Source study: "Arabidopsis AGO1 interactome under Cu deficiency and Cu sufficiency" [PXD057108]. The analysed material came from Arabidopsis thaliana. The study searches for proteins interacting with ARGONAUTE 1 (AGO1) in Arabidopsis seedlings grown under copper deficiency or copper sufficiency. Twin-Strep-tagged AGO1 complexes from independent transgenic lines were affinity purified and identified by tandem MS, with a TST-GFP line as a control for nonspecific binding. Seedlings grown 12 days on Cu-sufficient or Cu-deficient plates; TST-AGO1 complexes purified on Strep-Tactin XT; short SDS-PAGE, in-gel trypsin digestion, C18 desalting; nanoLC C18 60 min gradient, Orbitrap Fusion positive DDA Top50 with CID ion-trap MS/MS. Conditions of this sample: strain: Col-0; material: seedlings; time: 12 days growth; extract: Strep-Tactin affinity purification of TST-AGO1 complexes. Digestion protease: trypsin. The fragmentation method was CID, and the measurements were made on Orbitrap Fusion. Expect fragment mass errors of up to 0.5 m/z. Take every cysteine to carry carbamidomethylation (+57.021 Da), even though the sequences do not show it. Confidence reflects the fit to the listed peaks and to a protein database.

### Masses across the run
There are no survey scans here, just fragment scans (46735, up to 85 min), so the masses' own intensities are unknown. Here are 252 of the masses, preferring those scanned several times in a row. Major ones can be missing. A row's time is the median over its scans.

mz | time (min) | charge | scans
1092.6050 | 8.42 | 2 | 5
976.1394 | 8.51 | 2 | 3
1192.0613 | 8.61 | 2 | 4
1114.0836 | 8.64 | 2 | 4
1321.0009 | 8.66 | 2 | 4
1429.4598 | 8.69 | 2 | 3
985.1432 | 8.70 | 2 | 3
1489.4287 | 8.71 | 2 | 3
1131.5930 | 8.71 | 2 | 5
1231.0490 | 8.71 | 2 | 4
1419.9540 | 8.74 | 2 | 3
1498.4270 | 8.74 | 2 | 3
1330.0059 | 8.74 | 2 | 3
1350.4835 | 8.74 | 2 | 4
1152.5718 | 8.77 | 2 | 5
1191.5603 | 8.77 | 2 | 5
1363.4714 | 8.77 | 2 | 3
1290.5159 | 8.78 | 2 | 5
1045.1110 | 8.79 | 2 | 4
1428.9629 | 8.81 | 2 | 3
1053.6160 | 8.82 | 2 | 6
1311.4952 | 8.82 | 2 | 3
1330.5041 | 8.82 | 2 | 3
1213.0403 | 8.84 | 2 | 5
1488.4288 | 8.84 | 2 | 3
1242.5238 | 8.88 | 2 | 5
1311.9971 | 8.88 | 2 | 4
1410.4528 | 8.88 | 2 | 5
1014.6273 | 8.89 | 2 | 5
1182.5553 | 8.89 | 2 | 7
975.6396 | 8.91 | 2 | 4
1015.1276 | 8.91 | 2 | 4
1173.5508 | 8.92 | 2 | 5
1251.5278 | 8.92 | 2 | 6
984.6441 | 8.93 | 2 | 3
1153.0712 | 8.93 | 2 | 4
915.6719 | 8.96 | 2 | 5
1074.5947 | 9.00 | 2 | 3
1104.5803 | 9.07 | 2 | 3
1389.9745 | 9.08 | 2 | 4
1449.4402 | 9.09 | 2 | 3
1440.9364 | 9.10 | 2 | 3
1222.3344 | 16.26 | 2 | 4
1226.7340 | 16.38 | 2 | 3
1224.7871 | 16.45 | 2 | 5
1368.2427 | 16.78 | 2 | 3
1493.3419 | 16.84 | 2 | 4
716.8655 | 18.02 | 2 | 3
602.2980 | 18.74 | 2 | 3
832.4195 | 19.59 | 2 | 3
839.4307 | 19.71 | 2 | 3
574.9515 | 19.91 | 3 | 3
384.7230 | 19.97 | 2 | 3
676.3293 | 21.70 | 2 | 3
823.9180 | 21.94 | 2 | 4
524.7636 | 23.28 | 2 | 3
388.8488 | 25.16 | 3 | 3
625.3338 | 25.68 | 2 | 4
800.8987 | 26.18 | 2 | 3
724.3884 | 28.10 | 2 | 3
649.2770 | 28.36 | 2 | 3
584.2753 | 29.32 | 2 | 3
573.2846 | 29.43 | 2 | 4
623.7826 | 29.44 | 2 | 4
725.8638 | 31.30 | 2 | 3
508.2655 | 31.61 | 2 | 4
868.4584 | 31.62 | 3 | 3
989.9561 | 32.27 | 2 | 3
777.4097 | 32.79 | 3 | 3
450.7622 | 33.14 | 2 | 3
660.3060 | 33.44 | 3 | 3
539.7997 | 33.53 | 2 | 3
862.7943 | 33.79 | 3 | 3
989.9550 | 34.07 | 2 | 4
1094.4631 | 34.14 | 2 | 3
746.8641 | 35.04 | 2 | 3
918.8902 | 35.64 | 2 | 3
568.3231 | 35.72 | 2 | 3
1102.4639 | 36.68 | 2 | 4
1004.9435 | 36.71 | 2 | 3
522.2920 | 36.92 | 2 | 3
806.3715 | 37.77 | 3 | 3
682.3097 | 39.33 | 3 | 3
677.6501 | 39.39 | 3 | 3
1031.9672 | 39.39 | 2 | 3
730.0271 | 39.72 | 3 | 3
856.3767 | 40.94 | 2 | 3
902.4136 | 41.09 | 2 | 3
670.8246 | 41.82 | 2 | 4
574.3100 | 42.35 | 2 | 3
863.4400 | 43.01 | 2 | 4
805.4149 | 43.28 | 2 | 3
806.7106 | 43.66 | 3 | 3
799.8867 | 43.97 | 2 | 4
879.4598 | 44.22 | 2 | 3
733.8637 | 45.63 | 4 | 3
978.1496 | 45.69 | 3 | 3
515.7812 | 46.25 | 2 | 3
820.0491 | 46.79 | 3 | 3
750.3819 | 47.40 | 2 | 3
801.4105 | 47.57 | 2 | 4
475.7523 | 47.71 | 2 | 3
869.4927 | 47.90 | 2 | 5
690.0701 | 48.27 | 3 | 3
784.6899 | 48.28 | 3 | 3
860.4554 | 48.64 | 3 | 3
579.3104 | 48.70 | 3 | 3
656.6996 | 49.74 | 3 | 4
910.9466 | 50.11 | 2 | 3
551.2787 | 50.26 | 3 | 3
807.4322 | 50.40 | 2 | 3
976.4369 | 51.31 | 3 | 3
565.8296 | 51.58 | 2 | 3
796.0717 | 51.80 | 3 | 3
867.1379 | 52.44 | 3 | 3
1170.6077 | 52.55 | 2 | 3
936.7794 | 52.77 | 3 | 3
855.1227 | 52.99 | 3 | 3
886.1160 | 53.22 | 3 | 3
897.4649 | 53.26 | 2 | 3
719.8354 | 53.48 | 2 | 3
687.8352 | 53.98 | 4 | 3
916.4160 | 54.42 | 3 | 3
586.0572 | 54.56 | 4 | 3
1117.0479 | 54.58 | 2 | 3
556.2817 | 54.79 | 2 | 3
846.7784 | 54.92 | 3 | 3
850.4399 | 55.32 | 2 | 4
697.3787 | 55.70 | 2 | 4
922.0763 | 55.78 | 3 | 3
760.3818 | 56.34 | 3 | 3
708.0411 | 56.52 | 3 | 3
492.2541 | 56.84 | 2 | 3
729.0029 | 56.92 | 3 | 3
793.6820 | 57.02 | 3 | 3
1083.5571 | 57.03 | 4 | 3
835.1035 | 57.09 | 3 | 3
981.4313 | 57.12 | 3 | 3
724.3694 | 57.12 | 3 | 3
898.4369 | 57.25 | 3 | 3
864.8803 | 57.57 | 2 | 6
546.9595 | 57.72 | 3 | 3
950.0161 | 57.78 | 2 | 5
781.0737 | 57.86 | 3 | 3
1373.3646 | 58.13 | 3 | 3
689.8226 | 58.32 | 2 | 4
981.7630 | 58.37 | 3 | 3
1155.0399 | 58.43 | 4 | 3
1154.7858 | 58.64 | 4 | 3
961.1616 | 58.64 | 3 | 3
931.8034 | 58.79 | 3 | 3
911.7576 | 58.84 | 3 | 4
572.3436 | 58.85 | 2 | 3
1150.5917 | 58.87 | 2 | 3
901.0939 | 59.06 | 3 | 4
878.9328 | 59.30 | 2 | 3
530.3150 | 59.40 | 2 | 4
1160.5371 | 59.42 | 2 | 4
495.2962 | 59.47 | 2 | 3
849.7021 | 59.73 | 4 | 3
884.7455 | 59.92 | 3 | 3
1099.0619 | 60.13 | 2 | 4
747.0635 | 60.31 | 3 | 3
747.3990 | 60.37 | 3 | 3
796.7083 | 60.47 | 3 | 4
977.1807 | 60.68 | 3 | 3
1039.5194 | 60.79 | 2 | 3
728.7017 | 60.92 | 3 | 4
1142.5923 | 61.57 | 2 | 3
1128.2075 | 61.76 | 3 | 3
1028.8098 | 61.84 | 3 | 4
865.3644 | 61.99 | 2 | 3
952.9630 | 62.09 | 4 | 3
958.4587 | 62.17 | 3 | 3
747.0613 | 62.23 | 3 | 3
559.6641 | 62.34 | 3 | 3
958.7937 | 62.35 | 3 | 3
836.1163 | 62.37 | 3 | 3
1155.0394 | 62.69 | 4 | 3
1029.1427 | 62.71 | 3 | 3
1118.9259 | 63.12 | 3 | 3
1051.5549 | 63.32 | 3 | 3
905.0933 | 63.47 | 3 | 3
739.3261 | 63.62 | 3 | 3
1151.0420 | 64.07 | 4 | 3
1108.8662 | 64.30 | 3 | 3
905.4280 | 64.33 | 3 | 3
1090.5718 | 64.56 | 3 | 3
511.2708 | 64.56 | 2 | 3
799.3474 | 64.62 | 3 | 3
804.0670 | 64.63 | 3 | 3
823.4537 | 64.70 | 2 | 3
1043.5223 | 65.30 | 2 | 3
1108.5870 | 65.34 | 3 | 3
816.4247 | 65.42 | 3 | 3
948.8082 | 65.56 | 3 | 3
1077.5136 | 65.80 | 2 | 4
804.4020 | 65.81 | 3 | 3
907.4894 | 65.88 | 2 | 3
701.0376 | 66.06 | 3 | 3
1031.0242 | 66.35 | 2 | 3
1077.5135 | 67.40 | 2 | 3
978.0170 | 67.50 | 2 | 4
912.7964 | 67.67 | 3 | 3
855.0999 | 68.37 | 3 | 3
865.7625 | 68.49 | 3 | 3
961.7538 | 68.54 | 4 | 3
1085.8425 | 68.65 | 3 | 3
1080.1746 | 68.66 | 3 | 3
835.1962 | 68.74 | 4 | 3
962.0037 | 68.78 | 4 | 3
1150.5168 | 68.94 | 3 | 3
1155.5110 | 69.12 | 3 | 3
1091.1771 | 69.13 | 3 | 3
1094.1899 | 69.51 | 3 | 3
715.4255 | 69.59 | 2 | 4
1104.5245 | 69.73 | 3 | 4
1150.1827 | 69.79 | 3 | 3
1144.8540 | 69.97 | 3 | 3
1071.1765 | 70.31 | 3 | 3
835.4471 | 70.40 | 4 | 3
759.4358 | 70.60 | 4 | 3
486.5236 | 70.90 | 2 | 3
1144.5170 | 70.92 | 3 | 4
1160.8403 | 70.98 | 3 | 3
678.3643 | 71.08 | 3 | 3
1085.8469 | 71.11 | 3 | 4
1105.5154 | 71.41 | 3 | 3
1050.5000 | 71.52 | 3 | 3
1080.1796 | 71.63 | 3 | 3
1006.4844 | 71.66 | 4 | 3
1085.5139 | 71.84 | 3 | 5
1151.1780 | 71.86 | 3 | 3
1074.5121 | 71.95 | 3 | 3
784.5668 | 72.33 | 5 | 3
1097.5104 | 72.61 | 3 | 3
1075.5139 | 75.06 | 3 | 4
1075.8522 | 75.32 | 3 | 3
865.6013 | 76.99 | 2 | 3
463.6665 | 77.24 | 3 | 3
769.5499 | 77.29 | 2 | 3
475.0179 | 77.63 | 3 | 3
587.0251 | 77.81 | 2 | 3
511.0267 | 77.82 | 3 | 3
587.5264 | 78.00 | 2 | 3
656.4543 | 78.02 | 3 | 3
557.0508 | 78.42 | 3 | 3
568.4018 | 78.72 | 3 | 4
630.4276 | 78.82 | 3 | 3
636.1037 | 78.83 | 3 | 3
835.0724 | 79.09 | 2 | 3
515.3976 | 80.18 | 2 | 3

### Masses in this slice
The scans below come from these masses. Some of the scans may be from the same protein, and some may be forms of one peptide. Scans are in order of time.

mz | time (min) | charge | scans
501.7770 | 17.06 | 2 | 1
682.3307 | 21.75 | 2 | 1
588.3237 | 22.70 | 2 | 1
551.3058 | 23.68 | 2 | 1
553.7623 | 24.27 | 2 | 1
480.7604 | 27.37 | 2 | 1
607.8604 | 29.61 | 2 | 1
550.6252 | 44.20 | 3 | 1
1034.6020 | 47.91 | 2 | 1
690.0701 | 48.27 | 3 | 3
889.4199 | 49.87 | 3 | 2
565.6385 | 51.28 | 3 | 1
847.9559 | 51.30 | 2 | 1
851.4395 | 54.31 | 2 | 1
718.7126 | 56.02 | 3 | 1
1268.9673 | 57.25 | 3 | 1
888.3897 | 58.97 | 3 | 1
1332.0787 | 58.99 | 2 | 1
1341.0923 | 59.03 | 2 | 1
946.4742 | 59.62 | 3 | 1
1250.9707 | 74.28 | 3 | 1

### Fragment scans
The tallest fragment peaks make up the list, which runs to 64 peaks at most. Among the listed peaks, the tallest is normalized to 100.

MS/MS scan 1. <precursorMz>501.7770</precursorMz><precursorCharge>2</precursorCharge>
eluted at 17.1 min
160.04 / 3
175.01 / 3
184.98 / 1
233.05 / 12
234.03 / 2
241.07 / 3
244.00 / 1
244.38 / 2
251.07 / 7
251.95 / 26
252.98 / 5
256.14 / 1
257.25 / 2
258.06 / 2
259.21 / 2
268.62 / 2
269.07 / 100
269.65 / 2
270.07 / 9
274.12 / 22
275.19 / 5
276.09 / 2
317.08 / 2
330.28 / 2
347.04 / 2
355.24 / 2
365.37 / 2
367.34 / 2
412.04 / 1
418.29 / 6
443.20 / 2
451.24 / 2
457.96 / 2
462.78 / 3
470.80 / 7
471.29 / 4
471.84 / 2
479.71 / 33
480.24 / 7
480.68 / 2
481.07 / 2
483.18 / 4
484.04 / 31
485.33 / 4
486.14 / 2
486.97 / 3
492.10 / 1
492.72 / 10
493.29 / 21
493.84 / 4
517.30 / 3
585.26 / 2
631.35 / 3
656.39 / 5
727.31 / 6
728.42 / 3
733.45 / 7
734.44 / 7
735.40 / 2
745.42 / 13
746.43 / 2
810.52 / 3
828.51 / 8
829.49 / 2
Leading candidate: TRNNVAATR - 0.99
Source protein: ADP-ribosylation factor GTPase-activating protein AGD5 (AGD5, Q9FL69)
Interpreted peaks: 175.01 (y1) | 418.29 (y4) | 517.30 (y5) | 631.35 (y6) | 745.42 (y7) | 451.24 (y8++) | 656.39 (b6) | 828.51 (b8) | 330.28 (y3-NH3) | 241.07 (b2-NH3) | 355.24 (b3-NH3) | 810.52 (b8-H2O) | 492.72 (parent-H2O++) | 746.43 (y7 isotope) | 829.49 (b8 isotope)

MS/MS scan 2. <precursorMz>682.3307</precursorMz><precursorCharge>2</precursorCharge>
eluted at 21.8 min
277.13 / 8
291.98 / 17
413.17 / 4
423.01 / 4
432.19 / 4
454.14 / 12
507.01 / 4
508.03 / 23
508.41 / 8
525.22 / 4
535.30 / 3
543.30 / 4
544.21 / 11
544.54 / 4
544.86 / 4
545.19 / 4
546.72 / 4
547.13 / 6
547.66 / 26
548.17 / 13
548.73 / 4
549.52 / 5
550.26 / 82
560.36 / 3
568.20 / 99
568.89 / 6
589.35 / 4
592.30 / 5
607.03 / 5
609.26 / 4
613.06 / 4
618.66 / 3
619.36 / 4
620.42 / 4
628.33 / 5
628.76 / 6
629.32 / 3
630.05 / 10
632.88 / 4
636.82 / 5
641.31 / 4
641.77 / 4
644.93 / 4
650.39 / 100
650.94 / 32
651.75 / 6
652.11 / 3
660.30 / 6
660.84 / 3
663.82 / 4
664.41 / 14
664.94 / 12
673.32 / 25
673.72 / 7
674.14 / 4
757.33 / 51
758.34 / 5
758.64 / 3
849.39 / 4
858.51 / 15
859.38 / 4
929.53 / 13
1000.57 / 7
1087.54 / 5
Leading candidate: M[Oxidation]ESAATPVEREK - 0.99
Source protein: ADP-ribosylation factor GTPase-activating protein AGD5 (AGD5, Q9FL69)
Interpreted peaks: 432.19 (y3) | 660.30 (y5) | 757.33 (y6) | 858.51 (y7) | 929.53 (y8) | 1000.57 (y9) | 1087.54 (y10) | 277.13 (b2) | 543.30 (y4-H2O) | 589.35 (b6-H2O) | 544.21 (y10++ or y4-NH3) | 673.32 (parent-H2O++) | 758.34 (y6 isotope) | 859.38 (y7 isotope)

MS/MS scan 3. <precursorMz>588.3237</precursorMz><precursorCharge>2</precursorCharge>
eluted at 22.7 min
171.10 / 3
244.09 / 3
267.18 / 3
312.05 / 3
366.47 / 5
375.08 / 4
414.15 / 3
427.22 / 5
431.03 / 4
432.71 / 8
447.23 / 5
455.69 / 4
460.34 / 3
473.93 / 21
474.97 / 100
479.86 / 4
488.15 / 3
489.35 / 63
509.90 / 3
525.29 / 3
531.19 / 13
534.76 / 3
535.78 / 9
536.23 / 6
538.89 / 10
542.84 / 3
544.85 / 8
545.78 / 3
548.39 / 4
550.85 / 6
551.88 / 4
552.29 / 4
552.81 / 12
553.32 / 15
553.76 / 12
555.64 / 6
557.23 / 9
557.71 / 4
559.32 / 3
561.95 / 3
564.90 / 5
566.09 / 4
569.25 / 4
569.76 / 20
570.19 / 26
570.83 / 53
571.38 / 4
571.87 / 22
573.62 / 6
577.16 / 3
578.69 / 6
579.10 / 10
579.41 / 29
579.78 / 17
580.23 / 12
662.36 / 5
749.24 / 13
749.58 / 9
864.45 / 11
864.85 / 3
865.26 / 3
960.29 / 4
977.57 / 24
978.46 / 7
Leading candidate: VVIDSNTGRSK - 0.99
Source protein: Polyadenylate-binding protein RBP47A (RBP47A, F4I3B3) (or a close relative)
Interpreted peaks: 447.23 (y4) | 548.39 (y5) | 662.36 (y6) | 749.24 (y7) | 864.45 (y8) | 432.71 (y8++) | 977.57 (y9) | 489.35 (y9++) | 538.89 (y10++) | 427.22 (b4) | 171.10 (a2) | 579.41 (parent-H2O++) | 978.46 (y9 isotope)

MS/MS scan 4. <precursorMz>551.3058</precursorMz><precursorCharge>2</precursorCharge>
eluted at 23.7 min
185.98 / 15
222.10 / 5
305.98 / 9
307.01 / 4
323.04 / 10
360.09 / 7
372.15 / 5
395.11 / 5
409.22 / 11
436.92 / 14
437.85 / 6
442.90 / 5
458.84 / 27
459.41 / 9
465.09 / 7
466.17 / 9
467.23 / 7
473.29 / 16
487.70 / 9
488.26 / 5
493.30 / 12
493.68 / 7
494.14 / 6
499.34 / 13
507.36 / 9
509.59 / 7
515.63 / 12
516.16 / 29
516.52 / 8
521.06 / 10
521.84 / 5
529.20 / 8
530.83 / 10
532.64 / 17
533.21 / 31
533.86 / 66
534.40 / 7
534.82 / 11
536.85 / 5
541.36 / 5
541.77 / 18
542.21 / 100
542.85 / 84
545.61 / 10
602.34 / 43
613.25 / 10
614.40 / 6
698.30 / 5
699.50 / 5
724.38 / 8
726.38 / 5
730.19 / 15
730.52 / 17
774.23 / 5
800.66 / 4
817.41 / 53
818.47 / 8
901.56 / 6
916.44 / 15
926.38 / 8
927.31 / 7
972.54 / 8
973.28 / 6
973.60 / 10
Leading candidate: ANVSKELNAR - 0.99
Source protein: ADP-ribosylation factor GTPase-activating protein AGD5 (AGD5, Q9FL69)
Interpreted peaks: 360.09 (y3) | 473.29 (y4) | 602.34 (y5) | 730.52 (y6) | 817.41 (y7) | 409.22 (y7++) | 916.44 (y8) | 458.84 (y8++) | 185.98 (b2) | 372.15 (b4) | 724.38 (b7-H2O) | 542.21 (parent-H2O++) | 818.47 (y7 isotope)

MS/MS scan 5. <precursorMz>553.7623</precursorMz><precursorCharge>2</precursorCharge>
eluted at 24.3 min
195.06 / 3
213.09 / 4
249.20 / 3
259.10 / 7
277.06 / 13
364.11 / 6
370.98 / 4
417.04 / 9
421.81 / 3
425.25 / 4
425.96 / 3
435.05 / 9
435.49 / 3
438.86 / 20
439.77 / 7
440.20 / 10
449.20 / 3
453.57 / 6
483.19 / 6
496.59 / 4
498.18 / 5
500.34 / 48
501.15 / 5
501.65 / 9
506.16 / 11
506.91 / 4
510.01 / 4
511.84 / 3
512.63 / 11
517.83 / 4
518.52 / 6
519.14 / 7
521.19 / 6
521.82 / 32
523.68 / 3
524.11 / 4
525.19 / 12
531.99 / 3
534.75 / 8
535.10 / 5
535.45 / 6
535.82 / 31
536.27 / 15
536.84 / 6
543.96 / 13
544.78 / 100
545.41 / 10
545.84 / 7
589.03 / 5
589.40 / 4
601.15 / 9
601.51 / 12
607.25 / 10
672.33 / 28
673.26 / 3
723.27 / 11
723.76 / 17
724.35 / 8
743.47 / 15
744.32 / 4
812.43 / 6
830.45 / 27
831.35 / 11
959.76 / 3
Against scan 2, this peptide measures about 257.14 Da lighter. Recurring here: that scan's b2. Moved by the same mass: that scan's y6 to 500.34 (y4 here), y8 to 672.33 (y6 here), y9 to 743.47 (y7 here), y10 to 830.45 (y8 here).
Leading candidate: M[Oxidation]ESAATPVER - 0.99
Source protein: ADP-ribosylation factor GTPase-activating protein AGD5 (AGD5, Q9FL69)
Interpreted peaks: 500.34 (y4) | 672.33 (y6) | 743.47 (y7) | 830.45 (y8) | 277.06 (b2) | 364.11 (b3) | 435.05 (b4) | 506.16 (b5) | 607.25 (b6) | 483.19 (y4-NH3) | 812.43 (y8-H2O) | 259.10 (b2-H2O) | 417.04 (b4-H2O) | 249.20 (a2) | 544.78 (parent-H2O++) | 501.15 (y4 isotope) | 673.26 (y6 isotope) | 744.32 (y7 isotope) | 831.35 (y8 isotope)

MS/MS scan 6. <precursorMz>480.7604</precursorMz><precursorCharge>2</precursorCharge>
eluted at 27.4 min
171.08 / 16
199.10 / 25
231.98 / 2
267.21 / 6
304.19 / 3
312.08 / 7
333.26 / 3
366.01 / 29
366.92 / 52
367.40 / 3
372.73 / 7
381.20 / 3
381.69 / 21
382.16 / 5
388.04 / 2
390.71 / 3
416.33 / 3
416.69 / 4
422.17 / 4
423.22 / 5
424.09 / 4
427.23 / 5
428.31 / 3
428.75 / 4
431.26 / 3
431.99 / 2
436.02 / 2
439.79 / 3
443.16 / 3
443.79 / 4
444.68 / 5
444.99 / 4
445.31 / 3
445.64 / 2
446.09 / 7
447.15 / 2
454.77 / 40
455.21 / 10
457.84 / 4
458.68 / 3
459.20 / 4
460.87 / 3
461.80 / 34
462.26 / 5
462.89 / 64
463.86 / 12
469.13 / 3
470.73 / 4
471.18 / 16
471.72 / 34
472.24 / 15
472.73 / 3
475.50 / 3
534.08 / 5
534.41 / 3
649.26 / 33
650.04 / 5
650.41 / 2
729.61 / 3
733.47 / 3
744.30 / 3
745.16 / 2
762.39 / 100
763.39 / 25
Relative to scan 3, this peptide measures about 215.13 Da lighter. Recurring here: that scan's b4. Moved by the same mass, divided by the ion's charge: that scan's y5 to 333.26 (y3 here), y8 to 649.26 (y6 here), y9 to 762.39 (y7 here), y9++ to 381.69 (y7++ here).
Leading candidate: VVIDSNTGR - 0.99
Source protein: Polyadenylate-binding protein RBP47A (RBP47A, F4I3B3) (or a close relative)
Interpreted peaks: 333.26 (y3) | 649.26 (y6) | 762.39 (y7) | 381.69 (y7++) | 199.10 (b2) | 427.23 (b4) | 744.30 (y7-H2O) | 171.08 (a2) | 471.72 (parent-H2O++) | 763.39 (y7 isotope)

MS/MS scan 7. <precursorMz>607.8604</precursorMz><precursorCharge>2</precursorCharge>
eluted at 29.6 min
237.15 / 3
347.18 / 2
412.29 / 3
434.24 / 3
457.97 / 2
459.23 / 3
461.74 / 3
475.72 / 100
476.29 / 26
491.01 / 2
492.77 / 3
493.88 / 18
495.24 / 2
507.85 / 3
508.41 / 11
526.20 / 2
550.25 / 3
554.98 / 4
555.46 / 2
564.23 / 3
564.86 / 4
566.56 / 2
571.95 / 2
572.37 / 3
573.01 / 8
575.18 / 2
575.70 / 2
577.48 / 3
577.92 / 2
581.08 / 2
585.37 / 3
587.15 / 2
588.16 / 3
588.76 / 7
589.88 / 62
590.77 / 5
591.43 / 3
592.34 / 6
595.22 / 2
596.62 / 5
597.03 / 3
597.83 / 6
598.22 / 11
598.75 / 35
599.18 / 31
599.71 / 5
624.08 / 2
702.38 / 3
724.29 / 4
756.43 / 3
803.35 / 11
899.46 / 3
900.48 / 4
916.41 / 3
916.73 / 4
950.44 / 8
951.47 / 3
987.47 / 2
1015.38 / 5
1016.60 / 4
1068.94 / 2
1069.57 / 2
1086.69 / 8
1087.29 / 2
Leading candidate: KAVLTNIQAEK - 0.99
Source protein: Adenylate kinase 4 (ADK1, O82514)
Interpreted peaks: 347.18 (y3) | 475.72 (y4) | 803.35 (y7) | 916.73 (y8) | 508.41 (y9++) | 1086.69 (y10) | 412.29 (b4) | 598.75 (parent-H2O++)

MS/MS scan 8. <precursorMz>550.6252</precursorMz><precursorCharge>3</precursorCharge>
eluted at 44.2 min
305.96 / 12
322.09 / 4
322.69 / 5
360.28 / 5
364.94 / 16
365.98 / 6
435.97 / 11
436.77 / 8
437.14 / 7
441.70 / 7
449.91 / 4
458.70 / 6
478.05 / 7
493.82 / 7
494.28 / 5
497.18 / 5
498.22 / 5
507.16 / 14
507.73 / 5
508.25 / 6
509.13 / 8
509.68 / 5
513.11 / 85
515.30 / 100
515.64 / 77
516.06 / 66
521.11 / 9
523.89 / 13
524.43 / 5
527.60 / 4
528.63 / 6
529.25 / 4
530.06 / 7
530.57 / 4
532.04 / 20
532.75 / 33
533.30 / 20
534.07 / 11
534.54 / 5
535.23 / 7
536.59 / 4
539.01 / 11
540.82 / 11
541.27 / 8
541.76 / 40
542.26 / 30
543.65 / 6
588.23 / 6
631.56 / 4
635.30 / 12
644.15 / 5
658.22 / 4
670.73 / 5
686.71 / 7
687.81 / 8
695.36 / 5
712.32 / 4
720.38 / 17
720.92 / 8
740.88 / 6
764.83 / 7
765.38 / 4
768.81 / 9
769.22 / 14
Leading candidate: IPVGKGCGFVQFANR - 0.90
Source protein: Polyadenylate-binding protein RBP47A (RBP47A, F4I3B3)
Interpreted peaks: 507.16 (y4) | 635.30 (y5) | 720.38 (y13++) | 768.81 (y14++) | 513.11 (y14+++) | 712.32 (b7) | 769.22 (b8)

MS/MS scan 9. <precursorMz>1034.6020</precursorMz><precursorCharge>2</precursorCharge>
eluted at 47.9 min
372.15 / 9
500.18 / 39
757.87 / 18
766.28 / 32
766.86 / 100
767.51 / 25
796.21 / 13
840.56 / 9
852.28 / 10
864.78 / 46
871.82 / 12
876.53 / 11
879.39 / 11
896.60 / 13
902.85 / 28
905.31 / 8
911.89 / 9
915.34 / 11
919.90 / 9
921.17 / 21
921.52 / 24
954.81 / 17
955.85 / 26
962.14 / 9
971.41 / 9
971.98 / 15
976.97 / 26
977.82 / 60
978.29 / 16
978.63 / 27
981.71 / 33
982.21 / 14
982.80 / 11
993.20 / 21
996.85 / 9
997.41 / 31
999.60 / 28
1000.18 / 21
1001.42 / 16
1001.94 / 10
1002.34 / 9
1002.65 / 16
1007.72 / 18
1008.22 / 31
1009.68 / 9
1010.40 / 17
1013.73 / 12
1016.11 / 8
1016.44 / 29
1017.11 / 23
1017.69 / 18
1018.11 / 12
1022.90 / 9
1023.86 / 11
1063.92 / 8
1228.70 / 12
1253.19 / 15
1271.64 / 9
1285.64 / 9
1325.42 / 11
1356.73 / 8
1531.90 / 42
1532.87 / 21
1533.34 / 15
Leading candidate: INLPVPPQGPSQVIKPQQK - 0.90
Source protein: ADP-ribosylation factor GTPase-activating protein AGD5 (AGD5, Q9FL69)
Interpreted peaks: 500.18 (y4) | 840.56 (y7) | 1531.90 (y14) | 766.86 (y14++) | 864.78 (y16++) | 921.17 (y17++) | 977.82 (y18++) | 1013.73 (b10) | 1228.70 (b12) | 1532.87 (y14 isotope)

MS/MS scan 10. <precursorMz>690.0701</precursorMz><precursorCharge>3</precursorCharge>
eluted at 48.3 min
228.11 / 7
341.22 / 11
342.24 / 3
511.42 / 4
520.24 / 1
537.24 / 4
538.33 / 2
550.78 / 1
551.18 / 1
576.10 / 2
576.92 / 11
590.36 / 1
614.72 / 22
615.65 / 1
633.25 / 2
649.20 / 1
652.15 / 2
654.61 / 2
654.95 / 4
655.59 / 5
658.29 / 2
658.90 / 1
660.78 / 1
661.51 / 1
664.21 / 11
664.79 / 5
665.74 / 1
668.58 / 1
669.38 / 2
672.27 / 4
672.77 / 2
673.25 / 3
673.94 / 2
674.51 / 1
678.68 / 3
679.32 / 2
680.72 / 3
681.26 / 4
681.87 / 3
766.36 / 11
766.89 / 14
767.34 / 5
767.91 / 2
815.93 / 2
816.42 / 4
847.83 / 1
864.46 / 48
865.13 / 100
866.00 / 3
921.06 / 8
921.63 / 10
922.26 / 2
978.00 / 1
The same neutral mass as scan 9, at another charge and at about the same time. Recurring here: scan 9's y14++, y16++ and y17++.
Leading candidate: INLPVPPQGPSQVIKPQQK - 0.90
Source protein: ADP-ribosylation factor GTPase-activating protein AGD5 (AGD5, Q9FL69)
Interpreted peaks: 766.89 (y14++) | 511.42 (y14+++) | 815.93 (y15++) | 864.46 (y16++) | 921.06 (y17++) | 228.11 (b2) | 341.22 (b3) | 537.24 (b5) | 664.21 (b13++) | 655.59 (b13-H2O++) | 576.92 (y10++ or y16+++) | 614.72 (b12++ or y17+++) | 538.33 (b5 isotope)

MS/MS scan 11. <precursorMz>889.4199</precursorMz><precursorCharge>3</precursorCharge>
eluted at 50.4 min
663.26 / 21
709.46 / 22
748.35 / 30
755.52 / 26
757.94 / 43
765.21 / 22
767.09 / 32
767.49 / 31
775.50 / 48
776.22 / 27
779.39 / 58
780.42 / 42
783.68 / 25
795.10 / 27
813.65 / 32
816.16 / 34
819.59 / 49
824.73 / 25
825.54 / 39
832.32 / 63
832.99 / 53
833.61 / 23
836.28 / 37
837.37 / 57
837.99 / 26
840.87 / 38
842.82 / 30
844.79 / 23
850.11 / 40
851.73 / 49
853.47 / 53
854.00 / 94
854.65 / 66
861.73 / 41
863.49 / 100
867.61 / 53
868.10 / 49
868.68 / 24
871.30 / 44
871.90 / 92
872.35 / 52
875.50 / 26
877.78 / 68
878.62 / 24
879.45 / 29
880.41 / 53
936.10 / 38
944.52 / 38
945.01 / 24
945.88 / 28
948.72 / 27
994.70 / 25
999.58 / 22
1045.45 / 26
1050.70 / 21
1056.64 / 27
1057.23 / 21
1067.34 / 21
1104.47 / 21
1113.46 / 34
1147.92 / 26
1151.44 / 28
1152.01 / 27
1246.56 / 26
Leading candidate: GTQSPVVKDEYCLCHLSTGDMLR - 0.90
Source protein: Adenylate kinase 4 (ADK1, O82514)
Interpreted peaks: 779.39 (y7) | 813.65 (y13++) | 877.78 (y14++) | 999.58 (y16++) | 765.21 (y19+++) | 819.59 (b14++) | 944.52 (b16++) | 1067.34 (b19++) | 1246.56 (b22++) | 875.50 (y8-NH3)

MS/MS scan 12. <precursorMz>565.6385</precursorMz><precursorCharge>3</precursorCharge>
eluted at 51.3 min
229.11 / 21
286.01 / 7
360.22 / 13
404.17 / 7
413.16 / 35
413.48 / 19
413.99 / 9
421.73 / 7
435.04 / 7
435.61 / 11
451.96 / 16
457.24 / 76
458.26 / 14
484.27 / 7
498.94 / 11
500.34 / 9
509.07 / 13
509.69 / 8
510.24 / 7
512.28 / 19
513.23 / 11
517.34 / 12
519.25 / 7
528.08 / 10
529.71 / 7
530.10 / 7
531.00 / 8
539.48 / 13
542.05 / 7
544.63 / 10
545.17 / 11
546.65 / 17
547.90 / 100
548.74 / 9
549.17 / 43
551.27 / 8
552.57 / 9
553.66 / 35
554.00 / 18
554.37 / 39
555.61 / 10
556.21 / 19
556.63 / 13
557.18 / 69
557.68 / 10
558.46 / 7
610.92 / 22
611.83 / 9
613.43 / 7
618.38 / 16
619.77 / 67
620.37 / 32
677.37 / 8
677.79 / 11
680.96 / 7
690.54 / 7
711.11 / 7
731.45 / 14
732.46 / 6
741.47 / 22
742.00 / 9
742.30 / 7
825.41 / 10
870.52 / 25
Leading candidate: NGSTLHLFPSALPGGAR - 0.90
Source protein: Snurportin-1 (At4g24880, Q93ZD6)
Interpreted peaks: 457.24 (y5) | 825.41 (y9) | 413.16 (y9++) | 870.52 (b8) | 435.61 (b8++) | 484.27 (b9++) | 619.77 (b12++) | 554.37 (b11-H2O++) | 229.11 (y2-NH3 or y5++) | 360.22 (y4 or b4) | 458.26 (y5 isotope)

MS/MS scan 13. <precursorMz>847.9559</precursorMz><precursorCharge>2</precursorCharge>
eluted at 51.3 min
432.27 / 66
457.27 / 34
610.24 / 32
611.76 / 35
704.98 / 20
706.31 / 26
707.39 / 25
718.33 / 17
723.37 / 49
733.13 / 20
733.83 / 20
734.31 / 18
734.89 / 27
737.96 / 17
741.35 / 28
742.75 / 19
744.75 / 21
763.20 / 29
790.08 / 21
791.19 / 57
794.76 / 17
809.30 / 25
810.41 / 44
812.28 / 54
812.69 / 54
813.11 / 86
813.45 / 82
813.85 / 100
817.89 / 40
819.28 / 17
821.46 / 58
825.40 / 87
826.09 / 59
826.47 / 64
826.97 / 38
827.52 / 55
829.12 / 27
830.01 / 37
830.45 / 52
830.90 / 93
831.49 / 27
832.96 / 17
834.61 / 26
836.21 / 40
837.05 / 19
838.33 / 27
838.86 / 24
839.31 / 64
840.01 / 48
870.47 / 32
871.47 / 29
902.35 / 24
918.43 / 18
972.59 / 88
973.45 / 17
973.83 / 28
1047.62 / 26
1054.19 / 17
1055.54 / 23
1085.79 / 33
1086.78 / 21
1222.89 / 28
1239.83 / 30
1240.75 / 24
The same neutral mass as scan 12, in a different charge state and at about the same time. Recurring here: that scan's b8, y5 and y9.
Leading candidate: NGSTLHLFPSALPGGAR - 0.90
Source protein: Snurportin-1 (At4g24880, Q93ZD6)
Interpreted peaks: 457.27 (y5) | 825.40 (y9) | 972.59 (y10) | 1085.79 (y11) | 1222.89 (y12) | 611.76 (y12++) | 791.19 (y16++) | 610.24 (b6) | 723.37 (b7) | 870.47 (b8) | 706.31 (b7-NH3) | 839.31 (parent-H2O++) | 973.45 (y10 isotope) | 1086.78 (y11 isotope)

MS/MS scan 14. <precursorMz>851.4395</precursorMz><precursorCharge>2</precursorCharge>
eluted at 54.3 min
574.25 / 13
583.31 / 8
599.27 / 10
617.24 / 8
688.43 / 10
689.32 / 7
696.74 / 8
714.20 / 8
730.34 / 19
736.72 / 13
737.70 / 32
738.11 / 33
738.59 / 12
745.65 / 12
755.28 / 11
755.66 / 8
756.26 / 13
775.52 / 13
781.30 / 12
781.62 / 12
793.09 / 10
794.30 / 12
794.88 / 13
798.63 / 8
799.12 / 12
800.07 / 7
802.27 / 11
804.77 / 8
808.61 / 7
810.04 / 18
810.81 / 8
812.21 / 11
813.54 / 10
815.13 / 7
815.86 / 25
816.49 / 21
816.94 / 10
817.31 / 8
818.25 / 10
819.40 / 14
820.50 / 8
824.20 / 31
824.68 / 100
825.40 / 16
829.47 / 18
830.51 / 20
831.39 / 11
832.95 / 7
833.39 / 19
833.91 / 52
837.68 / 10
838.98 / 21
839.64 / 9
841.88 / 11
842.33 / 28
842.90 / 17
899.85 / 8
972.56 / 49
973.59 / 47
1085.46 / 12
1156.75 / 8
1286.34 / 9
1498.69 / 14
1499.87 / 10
Leading candidate: Q[Deamidated]SAEEAIGNLNGTVIGK - 0.35
Source protein: Polyadenylate-binding protein RBP47A (RBP47A, F4I3B3), if the peptide is right
Interpreted peaks: 574.25 (y6) | 688.43 (y7) | 972.56 (y10) | 1085.46 (y11) | 1156.75 (y12) | 617.24 (b6) | 730.34 (b7) | 1498.69 (b15) | 599.27 (b6-H2O) | 842.33 (parent-H2O++) | 1499.87 (b15 isotope)

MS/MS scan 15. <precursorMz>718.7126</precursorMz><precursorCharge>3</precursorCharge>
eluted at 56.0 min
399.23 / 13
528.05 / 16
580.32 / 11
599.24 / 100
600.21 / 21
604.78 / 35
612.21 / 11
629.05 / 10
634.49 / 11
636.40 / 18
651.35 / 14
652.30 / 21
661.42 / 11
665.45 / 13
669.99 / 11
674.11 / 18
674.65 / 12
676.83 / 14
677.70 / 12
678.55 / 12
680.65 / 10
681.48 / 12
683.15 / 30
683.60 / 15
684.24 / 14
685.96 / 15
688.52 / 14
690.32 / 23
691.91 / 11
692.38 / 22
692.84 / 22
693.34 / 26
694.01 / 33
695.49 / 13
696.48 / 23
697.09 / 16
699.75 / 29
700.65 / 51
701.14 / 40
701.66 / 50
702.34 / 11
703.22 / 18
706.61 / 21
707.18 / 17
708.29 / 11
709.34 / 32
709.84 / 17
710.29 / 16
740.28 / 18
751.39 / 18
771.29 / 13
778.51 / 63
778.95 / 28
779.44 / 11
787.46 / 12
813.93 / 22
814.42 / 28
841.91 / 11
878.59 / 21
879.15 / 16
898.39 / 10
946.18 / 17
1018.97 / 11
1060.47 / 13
Leading candidate: [Gln->pyro-Glu]-QSAEEAIGNLNGTVIGKNTVR - 0.90
Source protein: Polyadenylate-binding protein RBP47A (RBP47A, F4I3B3)
Interpreted peaks: 787.46 (y7) | 636.40 (y12++) | 693.34 (y13++) | 778.51 (y15++) | 813.93 (y16++) | 878.59 (y17++) | 399.23 (b4) | 528.05 (b5) | 599.24 (b6) | 600.21 (b6 isotope)

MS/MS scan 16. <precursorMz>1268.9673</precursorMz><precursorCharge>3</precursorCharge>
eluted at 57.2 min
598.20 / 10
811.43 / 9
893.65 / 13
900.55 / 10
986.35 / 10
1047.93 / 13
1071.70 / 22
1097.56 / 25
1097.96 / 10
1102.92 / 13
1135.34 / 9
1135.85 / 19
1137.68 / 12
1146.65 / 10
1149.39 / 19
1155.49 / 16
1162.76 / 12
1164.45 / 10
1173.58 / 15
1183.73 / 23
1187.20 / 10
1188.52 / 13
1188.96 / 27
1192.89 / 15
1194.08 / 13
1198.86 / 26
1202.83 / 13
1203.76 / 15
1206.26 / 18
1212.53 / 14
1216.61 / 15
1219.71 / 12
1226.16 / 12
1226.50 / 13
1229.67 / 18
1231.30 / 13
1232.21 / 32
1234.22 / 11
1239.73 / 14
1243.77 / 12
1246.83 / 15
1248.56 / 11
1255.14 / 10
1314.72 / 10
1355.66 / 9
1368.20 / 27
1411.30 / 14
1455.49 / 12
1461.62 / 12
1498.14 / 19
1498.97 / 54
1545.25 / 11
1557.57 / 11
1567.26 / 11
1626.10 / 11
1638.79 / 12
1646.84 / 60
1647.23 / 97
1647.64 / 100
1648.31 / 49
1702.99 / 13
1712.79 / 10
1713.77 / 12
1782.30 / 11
Leading candidate: IVTAKPAESSSPPASSSDFEDLFKDTPNLTTQQAPK - 0.90
Source protein: ADP-ribosylation factor GTPase-activating protein AGD5 (AGD5, Q9FL69)
Interpreted peaks: 1097.56 (y10) | 1198.86 (y11) | 1411.30 (y26++) | 1647.23 (y31++) | 1071.70 (b11) | 1712.79 (b18) | 1246.83 (b24++) | 1567.26 (b30++) | 1713.77 (b18 isotope)

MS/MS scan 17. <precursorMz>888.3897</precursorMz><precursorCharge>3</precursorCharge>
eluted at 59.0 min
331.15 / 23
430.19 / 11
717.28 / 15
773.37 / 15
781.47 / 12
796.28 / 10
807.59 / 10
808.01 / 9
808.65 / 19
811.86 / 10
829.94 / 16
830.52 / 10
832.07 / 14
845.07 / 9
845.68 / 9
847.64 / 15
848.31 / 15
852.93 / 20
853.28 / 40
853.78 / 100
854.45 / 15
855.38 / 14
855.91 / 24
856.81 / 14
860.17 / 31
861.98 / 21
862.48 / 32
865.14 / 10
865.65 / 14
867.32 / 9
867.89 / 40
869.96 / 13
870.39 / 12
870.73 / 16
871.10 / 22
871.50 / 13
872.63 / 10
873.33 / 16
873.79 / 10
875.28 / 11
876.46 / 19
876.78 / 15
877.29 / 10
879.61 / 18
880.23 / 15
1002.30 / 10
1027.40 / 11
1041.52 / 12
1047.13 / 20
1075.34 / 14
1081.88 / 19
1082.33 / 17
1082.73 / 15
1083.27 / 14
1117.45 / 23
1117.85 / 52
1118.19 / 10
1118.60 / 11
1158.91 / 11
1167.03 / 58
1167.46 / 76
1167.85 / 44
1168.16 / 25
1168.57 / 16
Leading candidate: GQGYNNGYANQDSNMYATAAAAVPGAS - 0.60
Source protein: Polyadenylate-binding protein RBP47A (RBP47A, F4I3B3), if the peptide is right
Interpreted peaks: 331.15 (y4) | 430.19 (y5) | 1167.46 (b11) | 808.01 (b15++) | 1081.88 (b21++) | 1117.85 (b22++) | 1167.03 (b23++)

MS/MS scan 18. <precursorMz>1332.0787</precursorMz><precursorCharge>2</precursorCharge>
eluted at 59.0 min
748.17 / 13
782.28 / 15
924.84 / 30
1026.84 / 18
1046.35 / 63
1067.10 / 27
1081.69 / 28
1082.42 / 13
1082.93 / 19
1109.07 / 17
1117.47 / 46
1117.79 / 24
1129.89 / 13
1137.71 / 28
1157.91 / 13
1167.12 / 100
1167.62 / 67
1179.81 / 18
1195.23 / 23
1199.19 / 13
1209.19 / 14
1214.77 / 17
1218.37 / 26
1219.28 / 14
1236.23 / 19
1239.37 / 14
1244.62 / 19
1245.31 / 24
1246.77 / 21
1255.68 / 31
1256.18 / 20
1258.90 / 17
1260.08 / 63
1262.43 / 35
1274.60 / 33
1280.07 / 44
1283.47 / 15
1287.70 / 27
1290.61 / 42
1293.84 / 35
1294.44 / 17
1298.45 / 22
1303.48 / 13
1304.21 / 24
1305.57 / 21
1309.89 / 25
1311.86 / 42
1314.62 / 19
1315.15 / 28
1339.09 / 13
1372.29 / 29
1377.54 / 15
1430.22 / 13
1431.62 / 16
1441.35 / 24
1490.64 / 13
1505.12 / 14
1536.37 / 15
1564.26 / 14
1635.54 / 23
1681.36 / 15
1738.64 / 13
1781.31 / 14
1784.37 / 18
Leading candidate: GQGYNNGYANQDSNMYATAAAAVPGAS - 0.60
Source protein: Polyadenylate-binding protein RBP47A (RBP47A, F4I3B3), if the peptide is right
Interpreted peaks: 1294.44 (y14) | 1738.64 (y18) | 1167.62 (b11)

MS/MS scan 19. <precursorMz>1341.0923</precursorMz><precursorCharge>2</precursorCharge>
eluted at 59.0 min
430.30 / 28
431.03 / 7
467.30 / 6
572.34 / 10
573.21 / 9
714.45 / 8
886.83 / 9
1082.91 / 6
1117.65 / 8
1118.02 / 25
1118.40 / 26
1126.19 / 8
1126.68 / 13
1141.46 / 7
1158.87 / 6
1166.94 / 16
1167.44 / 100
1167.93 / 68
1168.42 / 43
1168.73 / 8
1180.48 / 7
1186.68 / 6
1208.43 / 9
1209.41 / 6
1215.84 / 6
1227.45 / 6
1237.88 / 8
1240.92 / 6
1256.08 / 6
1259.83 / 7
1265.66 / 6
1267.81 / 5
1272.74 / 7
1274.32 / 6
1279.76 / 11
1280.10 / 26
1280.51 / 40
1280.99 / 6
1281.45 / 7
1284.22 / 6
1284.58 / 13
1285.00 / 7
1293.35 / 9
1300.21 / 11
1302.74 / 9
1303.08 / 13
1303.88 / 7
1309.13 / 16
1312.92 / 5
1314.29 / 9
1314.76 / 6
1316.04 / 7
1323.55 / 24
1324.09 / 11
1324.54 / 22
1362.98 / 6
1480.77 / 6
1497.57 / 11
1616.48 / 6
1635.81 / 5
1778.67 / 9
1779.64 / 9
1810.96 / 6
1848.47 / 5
Leading candidate: no reliable match

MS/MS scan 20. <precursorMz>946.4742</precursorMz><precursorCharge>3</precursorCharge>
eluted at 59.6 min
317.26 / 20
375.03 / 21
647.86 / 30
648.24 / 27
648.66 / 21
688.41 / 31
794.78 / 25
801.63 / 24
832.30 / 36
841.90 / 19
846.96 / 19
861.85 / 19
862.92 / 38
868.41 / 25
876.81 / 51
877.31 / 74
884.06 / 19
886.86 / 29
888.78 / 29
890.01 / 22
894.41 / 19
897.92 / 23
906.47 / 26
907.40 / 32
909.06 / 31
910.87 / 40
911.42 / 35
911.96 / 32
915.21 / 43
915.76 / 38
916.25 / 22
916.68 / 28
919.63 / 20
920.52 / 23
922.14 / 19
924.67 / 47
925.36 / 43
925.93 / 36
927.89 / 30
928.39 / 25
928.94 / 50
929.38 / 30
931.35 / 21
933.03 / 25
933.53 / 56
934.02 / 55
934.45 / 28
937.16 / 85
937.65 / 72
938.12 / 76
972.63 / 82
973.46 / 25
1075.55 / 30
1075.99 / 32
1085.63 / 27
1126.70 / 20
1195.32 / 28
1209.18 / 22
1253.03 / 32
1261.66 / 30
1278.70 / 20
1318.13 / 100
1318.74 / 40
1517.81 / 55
Leading candidate: GCGFVQFANRQSAEEAIGNLNGTVIGK - 0.90
Source protein: Polyadenylate-binding protein RBP47A (RBP47A, F4I3B3)
Interpreted peaks: 317.26 (y3) | 688.41 (y7) | 801.63 (y8) | 915.76 (y9) | 972.63 (y10) | 1085.63 (y11) | 928.94 (y18++) | 927.89 (y26+++) | 877.31 (b16++) | 933.53 (b17++) | 1075.99 (b20++) | 1318.13 (b25++) | 924.67 (b17-H2O++) | 973.46 (y10 isotope)

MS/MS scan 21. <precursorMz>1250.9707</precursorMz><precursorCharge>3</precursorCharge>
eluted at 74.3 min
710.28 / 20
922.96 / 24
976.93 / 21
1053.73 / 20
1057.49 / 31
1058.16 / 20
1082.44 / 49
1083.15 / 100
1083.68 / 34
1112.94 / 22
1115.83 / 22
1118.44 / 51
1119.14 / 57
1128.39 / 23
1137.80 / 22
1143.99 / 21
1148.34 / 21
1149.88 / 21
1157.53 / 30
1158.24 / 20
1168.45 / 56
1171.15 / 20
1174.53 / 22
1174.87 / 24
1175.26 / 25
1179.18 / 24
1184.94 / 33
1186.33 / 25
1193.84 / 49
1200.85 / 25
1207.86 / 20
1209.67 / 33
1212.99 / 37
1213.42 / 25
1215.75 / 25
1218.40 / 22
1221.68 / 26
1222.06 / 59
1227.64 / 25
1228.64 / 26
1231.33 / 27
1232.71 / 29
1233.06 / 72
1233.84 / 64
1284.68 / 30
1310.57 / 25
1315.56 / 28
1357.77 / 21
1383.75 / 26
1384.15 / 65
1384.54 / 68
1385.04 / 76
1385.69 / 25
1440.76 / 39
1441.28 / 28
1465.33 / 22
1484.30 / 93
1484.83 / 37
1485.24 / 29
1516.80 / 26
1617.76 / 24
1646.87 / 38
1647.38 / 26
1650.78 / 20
Leading candidate: unidentified

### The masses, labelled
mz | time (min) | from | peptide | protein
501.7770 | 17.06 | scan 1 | TRNNVAATR | AGD5
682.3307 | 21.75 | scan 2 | M[Oxidation]ESAATPVEREK | AGD5
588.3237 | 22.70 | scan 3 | VVIDSNTGRSK | RBP47A (or a close relative)
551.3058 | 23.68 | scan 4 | ANVSKELNAR | AGD5
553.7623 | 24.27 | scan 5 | M[Oxidation]ESAATPVER | AGD5
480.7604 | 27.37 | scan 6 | VVIDSNTGR | RBP47A (or a close relative)
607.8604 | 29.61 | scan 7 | KAVLTNIQAEK | ADK1
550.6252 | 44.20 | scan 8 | IPVGKGCGFVQFANR | RBP47A
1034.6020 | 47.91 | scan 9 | INLPVPPQGPSQVIKPQQK | AGD5
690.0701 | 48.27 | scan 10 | INLPVPPQGPSQVIKPQQK | AGD5
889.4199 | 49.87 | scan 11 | GTQSPVVKDEYCLCHLSTGDMLR | ADK1
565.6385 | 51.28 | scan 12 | NGSTLHLFPSALPGGAR | Snurportin-1 (Q93ZD6)
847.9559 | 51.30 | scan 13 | NGSTLHLFPSALPGGAR | Snurportin-1 (Q93ZD6)
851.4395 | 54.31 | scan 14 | Q[Deamidated]SAEEAIGNLNGTVIGK (only a guess) | RBP47A, if the peptide is right
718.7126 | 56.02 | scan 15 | [Gln->pyro-Glu]-QSAEEAIGNLNGTVIGKNTVR | RBP47A
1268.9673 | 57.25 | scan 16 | IVTAKPAESSSPPASSSDFEDLFKDTPNLTTQQAPK | AGD5
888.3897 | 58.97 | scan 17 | GQGYNNGYANQDSNMYATAAAAVPGAS (uncertain) | RBP47A, if the peptide is right
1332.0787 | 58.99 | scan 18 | GQGYNNGYANQDSNMYATAAAAVPGAS (uncertain) | RBP47A, if the peptide is right
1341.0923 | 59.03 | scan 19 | unlabelled | -
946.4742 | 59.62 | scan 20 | GCGFVQFANRQSAEEAIGNLNGTVIGK | RBP47A
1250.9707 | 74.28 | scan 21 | unlabelled | -

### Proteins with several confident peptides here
- Scans 1, 2, 4, 5, 9, 10 and 16: 6 peptides of ADP-ribosylation factor GTPase-activating protein AGD5 (AGD5, Q9FL69). These scans cover residues 5-14, 173-212 and 275-310 of its 483 residues.
- Scans 3, 6, 8, 15 and 20: 5 peptides of Polyadenylate-binding protein RBP47A (RBP47A, F4I3B3). These scans cover residues 245-255 and 358-393 of its 445 residues. 2 of the peptides could also come from a close relative. Scans 14, 17 and 18 may belong here too.
- Scans 7 and 11: 2 peptides of Adenylate kinase 4 (ADK1, O82514). These scans cover residues 47-69 and 222-232 of its 246 residues.